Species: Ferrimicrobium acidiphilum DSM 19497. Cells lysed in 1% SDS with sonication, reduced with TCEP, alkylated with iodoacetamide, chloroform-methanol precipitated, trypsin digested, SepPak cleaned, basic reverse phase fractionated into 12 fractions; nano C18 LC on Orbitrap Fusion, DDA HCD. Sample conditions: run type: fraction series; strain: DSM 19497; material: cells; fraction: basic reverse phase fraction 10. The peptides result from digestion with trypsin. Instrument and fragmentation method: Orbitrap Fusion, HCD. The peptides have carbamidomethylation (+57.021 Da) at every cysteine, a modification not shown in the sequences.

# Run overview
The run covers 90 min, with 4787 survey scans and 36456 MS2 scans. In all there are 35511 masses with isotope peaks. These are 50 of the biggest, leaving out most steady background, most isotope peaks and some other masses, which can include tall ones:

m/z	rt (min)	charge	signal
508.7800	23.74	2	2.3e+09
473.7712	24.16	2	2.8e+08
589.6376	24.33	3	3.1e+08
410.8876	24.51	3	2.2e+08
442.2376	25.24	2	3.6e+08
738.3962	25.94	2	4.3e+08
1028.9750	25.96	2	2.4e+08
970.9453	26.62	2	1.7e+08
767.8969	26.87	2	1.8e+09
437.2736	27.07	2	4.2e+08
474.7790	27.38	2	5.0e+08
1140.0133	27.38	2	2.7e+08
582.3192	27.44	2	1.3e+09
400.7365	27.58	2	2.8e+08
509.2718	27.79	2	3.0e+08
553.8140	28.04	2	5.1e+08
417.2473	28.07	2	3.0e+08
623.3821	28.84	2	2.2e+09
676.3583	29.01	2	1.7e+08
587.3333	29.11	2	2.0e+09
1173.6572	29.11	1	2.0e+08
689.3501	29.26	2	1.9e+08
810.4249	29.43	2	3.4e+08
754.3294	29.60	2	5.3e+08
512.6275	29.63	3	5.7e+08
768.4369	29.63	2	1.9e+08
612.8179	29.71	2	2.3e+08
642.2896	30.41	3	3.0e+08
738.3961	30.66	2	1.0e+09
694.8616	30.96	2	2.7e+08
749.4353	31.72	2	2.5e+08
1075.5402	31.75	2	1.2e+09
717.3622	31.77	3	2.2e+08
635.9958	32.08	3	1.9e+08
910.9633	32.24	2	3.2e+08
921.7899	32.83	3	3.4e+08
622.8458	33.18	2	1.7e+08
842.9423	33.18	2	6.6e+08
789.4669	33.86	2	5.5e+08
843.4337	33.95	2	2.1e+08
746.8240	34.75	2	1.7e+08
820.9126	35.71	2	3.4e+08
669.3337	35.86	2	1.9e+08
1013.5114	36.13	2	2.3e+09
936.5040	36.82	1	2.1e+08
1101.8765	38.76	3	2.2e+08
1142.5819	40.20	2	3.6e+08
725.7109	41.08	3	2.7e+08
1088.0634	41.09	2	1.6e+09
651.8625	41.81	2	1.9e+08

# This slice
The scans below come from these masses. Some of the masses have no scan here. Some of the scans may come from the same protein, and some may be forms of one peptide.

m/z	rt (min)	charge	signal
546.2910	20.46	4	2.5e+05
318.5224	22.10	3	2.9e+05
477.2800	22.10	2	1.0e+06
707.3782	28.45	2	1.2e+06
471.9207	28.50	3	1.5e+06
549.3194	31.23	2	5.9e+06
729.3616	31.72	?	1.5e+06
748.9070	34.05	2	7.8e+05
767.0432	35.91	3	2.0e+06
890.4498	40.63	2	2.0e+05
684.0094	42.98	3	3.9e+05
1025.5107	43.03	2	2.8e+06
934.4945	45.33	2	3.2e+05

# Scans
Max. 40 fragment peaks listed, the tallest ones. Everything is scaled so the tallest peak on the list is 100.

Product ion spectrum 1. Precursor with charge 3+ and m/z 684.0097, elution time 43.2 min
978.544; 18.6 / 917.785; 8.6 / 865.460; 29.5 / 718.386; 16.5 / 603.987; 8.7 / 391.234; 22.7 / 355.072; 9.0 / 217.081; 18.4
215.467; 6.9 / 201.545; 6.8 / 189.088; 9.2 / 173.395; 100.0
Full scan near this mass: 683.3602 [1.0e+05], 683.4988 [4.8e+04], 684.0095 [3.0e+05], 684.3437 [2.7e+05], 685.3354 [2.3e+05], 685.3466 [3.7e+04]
Annotation: {"865.460": "y7", "391.234": "y3", "978.544": "y8", "217.081": "b2", "718.386": "y6", "189.088": "a2"}
Suggested sequence: SELGIDEAEQLFQAQPFK
Match probability: 0.90
Close rivals: none close
Source protein: Threonine--tRNA ligase (thrZ, A0A0D8FXE8)

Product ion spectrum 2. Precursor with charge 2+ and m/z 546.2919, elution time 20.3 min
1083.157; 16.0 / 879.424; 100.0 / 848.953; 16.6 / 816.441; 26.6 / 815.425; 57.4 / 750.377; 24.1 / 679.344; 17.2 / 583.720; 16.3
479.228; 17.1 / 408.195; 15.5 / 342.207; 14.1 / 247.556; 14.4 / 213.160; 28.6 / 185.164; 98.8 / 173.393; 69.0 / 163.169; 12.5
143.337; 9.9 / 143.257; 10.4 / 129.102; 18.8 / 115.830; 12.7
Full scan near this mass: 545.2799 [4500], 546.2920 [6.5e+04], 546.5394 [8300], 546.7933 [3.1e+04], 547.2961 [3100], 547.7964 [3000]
Annotation: {"879.424": "y8", "185.164": "a2", "815.425": "y8-CH4SO", "213.160": "b2", "750.377": "y7", "129.102": "y1-H2O", "679.344": "y6", "479.228": "y4"}
Suggested sequence: VIEATVNAM(ox)K
Match probability: 0.90
Close rivals: none close
Source protein: Benzoyl-CoA oxygenase component B (boxB, A0A0D8FYF5)

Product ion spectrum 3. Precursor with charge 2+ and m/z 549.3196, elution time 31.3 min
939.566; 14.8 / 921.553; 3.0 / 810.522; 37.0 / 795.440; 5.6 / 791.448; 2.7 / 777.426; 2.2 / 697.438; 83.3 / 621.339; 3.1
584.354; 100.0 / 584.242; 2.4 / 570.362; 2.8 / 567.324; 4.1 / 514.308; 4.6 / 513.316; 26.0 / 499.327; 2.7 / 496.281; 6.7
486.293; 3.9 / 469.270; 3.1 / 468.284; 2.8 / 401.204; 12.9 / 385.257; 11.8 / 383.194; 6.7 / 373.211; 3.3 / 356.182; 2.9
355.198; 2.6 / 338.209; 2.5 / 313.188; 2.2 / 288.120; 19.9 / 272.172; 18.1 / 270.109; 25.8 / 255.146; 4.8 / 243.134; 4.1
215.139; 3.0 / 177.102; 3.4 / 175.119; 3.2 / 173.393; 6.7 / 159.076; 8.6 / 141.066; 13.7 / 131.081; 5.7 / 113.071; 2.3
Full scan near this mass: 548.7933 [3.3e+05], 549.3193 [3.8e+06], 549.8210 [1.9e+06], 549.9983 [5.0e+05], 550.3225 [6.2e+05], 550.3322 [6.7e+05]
Annotation: {"584.354": "y5", "697.438": "y6", "810.522": "y7", "513.316": "y4", "270.109": "b3-H2O", "288.120": "b3", "272.172": "y2", "939.566": "y8", "141.066": "b2-H2O", "401.204": "b4", "385.257": "y3", "159.076": "b2", "496.281": "b5-H2O", "383.194": "b4-H2O", "131.081": "a2", "255.146": "y2-NH3", "243.134": "int. EL", "373.211": "a4", "175.119": "y1", "215.139": "int. EL-CO", "921.553": "y8-H2O", "313.188": "int. LAQ"}
Suggested sequence: GTELLAQLPR
Match probability: 0.99
Close rivals: none close
Source protein: Threonine--tRNA ligase (thrZ, A0A0D8FXE8)

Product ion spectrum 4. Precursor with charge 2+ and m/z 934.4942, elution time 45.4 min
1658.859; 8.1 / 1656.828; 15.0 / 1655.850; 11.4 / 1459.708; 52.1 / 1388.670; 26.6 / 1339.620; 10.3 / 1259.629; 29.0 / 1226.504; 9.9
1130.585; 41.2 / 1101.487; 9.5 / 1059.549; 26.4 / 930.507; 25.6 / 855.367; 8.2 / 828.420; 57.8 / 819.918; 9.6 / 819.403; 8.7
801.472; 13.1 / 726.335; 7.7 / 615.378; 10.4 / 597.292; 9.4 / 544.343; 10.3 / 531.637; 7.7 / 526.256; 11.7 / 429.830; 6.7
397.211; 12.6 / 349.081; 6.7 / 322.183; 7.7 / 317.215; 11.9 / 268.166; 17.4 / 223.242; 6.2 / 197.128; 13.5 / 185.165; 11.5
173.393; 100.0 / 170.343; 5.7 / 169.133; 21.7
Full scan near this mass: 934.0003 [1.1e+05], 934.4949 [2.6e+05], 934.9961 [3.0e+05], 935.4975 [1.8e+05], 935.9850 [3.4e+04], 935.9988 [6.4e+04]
Annotation: {"828.420": "y15²⁺", "1459.708": "y13", "1130.585": "y10", "1259.629": "y11", "1388.670": "y12", "1059.549": "y9", "930.507": "y8", "169.133": "int. PV-CO", "268.166": "int. PVA", "197.128": "int. PV", "801.472": "y7", "397.211": "int. PVAQ(deam)", "317.215": "y3", "185.165": "a2", "615.378": "y6", "544.343": "y5", "597.292": "int. PVAQ(deam)EA", "819.403": "y15-H2O²⁺"}
Suggested sequence: VLPVAQ(deam)EAEEWANIVAK
Match probability: 0.99
Close rivals: none close
Source protein: Threonine--tRNA ligase (thrZ, A0A0D8FXE8)

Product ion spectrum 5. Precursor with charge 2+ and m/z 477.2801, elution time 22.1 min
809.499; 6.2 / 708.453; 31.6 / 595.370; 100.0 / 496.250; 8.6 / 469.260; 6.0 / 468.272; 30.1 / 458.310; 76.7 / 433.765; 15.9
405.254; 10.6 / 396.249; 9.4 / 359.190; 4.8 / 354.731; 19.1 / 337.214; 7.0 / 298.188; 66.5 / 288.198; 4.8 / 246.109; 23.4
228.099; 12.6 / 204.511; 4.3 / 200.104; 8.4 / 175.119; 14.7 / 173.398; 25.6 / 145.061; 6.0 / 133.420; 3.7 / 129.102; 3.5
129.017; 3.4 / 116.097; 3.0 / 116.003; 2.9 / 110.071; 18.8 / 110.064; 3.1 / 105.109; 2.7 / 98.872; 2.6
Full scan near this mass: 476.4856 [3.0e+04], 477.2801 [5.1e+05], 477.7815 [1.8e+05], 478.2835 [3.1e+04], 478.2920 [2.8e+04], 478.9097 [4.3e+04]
Annotation: {"595.370": "y5", "458.310": "y4", "298.188": "y5²⁺", "708.453": "y6", "468.272": "p-H2O²⁺", "246.109": "b3", "354.731": "y6²⁺", "110.071": "imm. H", "433.765": "y8²⁺", "175.119": "y1", "228.099": "b3-H2O", "405.254": "y7²⁺", "396.249": "y7-H2O²⁺", "496.250": "b5", "809.499": "y7", "145.061": "b2", "359.190": "b4"}
Suggested sequence: SGTLHGLLR
Match probability: 0.99
Close rivals: none close
Source protein: Threonine--tRNA ligase (thrZ, A0A0D8FXE8)

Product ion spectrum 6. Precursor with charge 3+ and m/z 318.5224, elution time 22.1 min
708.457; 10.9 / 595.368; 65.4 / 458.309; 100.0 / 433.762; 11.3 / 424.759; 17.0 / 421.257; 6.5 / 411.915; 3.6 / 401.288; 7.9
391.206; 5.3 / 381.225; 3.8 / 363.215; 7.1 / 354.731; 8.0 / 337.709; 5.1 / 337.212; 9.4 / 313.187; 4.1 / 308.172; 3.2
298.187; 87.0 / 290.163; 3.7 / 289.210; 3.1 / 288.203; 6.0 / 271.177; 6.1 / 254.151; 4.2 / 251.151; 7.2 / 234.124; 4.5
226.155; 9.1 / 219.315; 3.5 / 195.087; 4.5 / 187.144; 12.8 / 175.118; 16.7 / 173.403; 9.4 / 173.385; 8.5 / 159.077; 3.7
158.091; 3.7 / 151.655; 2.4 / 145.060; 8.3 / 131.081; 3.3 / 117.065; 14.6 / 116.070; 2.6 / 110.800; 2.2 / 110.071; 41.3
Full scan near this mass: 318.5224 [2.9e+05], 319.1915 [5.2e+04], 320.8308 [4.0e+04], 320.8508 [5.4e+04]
Same neutral mass as scan 5, in a different charge state and at about the same time. The peaks in common include that scan's b2, y1, y4, y5, y5²⁺, y6, y6²⁺ and y8²⁺.
Annotation: {"458.309": "y4", "298.187": "y5²⁺", "595.368": "y5", "110.071": "imm. H", "424.759": "y8-H2O²⁺", "175.118": "y1", "117.065": "a2", "433.762": "y8²⁺", "708.457": "y6", "145.060": "b2", "354.731": "y6²⁺", "401.288": "y3", "251.151": "int. LH", "421.257": "int. LHGL", "271.177": "y2-NH3", "288.203": "y2", "195.087": "int. HG", "381.225": "b8-H2O²⁺", "159.077": "int. GT", "158.091": "y1-NH3", "131.081": "int. GT-CO", "308.172": "int. LHG"}
Suggested sequence: SGTLHGLLR
Match probability: 0.99
Close rivals: none close
Source protein: Threonine--tRNA ligase (thrZ, A0A0D8FXE8)

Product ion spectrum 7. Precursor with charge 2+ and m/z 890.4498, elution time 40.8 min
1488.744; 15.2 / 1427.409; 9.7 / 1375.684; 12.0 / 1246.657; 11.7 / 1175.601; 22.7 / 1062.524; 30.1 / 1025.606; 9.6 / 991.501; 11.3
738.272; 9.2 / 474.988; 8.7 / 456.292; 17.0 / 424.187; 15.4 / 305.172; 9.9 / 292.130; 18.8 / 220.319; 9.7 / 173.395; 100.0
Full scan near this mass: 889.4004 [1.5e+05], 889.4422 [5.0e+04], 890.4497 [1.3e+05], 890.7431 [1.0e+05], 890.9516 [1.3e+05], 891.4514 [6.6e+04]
Annotation: {"1062.524": "b10", "1175.601": "y11", "292.130": "b2", "456.292": "y4", "1488.744": "y14", "1375.684": "y13", "1246.657": "y12", "991.501": "y9"}
Suggested sequence: YQLEALAQ(deam)SGFDPLAR
Match probability: 0.80
Close rivals: none close
Source protein: Benzoyl-CoA oxygenase component B (boxB, A0A0D8FYF5), if the peptide is right

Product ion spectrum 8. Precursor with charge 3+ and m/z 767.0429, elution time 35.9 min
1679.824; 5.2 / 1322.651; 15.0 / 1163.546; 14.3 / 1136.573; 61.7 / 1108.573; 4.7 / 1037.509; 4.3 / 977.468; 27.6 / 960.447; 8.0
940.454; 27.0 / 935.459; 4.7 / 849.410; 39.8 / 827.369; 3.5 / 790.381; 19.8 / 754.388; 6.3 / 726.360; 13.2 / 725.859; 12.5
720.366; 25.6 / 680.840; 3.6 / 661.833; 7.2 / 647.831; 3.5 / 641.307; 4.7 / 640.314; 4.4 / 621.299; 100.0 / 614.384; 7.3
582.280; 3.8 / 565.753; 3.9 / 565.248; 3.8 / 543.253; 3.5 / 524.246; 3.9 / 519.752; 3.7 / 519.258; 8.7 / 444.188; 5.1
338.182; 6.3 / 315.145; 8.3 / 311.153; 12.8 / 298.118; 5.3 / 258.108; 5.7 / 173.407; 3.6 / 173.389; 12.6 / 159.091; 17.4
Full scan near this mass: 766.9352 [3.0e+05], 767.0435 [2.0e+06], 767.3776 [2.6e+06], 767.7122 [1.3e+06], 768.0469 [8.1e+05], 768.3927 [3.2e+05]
Annotation: {"621.299": "y5", "1136.573": "b11", "849.410": "y7", "977.468": "y8", "940.454": "b9", "720.366": "y6", "790.381": "b14²⁺", "159.091": "imm. W", "1322.651": "b12", "1163.546": "y9", "726.360": "b13²⁺ iso1", "311.153": "y5²⁺", "725.859": "b13²⁺", "519.258": "b10²⁺", "315.145": "int. WQ", "960.447": "y8-NH3", "661.833": "b12²⁺", "338.182": "y2", "754.388": "b7", "258.108": "int. QE", "444.188": "int. WQE", "641.307": "b6", "1108.573": "a11", "640.314": "int. PVWQE", "1037.509": "b10", "524.246": "y4", "582.280": "y9²⁺", "543.253": "int. VWQE"}
Suggested sequence: IGFGEHLGEPVWQEVPGEYR
Match probability: 0.99
Close rivals: none close
Source protein: Benzoyl-CoA oxygenase component B (boxB, A0A0D8FYF5)

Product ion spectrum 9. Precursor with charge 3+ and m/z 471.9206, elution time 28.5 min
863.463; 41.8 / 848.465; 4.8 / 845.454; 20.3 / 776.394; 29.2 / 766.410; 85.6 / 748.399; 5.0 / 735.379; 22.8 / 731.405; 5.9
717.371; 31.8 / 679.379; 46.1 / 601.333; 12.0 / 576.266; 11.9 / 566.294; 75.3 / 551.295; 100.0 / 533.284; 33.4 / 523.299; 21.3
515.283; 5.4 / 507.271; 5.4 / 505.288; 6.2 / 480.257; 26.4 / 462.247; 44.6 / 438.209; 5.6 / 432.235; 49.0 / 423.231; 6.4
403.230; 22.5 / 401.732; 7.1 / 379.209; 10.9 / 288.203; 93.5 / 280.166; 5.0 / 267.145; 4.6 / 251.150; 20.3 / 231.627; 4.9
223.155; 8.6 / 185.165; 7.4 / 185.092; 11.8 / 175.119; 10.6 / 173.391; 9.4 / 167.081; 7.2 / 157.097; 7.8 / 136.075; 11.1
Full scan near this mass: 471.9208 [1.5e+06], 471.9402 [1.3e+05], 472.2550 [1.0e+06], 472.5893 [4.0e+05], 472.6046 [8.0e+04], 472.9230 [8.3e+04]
Annotation: {"551.295": "b6", "288.203": "y2", "766.410": "y6", "566.294": "y4", "432.235": "y7²⁺", "679.379": "y5", "462.247": "b5-H2O", "863.463": "y7", "533.284": "b6-H2O", "717.371": "b8-H2O", "480.257": "b5", "735.379": "b8", "403.230": "y3", "523.299": "a6", "251.150": "b2", "845.454": "y7-H2O", "576.266": "int. PSLYD", "185.092": "int. PS", "136.075": "imm. Y", "379.209": "b4", "175.119": "y1", "223.155": "a2", "157.097": "int. PS-CO", "167.081": "int. PS-H2O", "423.231": "y7-H2O²⁺", "748.399": "y6-H2O", "231.627": "b5-H2O²⁺", "848.465": "b9", "267.145": "b6-H2O²⁺"}
Suggested sequence: HLGATAPSLYDLR
Match probability: 0.99
Close rivals: none close
Source protein: Benzoyl-CoA oxygenase component B (boxB, A0A0D8FYF5)

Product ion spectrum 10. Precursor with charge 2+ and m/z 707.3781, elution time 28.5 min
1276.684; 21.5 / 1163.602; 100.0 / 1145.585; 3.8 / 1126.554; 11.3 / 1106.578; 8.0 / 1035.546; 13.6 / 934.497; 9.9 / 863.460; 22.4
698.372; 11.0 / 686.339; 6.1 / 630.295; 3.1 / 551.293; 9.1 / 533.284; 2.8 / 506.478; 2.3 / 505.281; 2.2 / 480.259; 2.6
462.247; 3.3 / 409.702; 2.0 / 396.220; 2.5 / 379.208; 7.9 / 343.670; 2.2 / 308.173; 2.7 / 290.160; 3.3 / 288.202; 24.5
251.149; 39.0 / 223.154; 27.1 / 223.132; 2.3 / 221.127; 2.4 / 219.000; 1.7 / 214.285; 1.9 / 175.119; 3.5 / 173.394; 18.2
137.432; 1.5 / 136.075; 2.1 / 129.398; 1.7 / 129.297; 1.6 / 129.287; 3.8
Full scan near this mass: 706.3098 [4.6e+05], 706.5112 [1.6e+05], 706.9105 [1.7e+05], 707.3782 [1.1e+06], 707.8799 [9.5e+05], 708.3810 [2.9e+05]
Same neutral mass as scan 9, at another charge and at about the same time. Recurring here: that scan's b2, b4, b5, b6, y1, y2 and y7.
Annotation: {"1163.602": "y11", "251.149": "b2", "223.154": "a2", "288.202": "y2", "863.460": "y7", "1276.684": "y12", "1035.546": "y9", "1126.554": "b11", "698.372": "p-H2O²⁺", "934.497": "y8", "551.293": "b6", "1106.578": "y10", "379.208": "b4", "1145.585": "y11-H2O", "175.119": "y1", "462.247": "b5-H2O", "290.160": "b3-H2O", "533.284": "b6-H2O", "308.173": "b3", "480.259": "b5", "136.075": "imm. Y"}
Suggested sequence: HLGATAPSLYDLR
Match probability: 0.99
Close rivals: none close
Source protein: Benzoyl-CoA oxygenase component B (boxB, A0A0D8FYF5)

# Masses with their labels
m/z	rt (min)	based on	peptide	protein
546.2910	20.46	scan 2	VIEATVNAM(ox)K	boxB
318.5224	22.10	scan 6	SGTLHGLLR	thrZ
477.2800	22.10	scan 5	SGTLHGLLR	thrZ
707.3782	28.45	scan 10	HLGATAPSLYDLR	boxB
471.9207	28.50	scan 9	HLGATAPSLYDLR	boxB
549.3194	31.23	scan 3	GTELLAQLPR	thrZ
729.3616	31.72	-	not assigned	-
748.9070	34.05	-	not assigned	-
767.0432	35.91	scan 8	IGFGEHLGEPVWQEVPGEYR	boxB
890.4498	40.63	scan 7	YQLEALAQ(deam)SGFDPLAR (uncertain)	boxB, if the peptide is right
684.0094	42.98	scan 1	SELGIDEAEQLFQAQPFK	thrZ
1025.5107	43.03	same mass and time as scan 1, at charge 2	SELGIDEAEQLFQAQPFK	thrZ
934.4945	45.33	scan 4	VLPVAQ(deam)EAEEWANIVAK	thrZ

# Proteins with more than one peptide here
- Scans 1, 3, 4, 5 and 6: 4 peptides of Threonine--tRNA ligase (thrZ, A0A0D8FXE8). These scans cover residues 15-24, 134-151, 368-376 and 545-561 of its 643 residues.
- Scans 2, 8, 9 and 10: 3 peptides of Benzoyl-CoA oxygenase component B (boxB, A0A0D8FYF5). These scans cover residues 89-108, 131-143 and 256-265 of its 480 residues. Scan 7 may belong here too.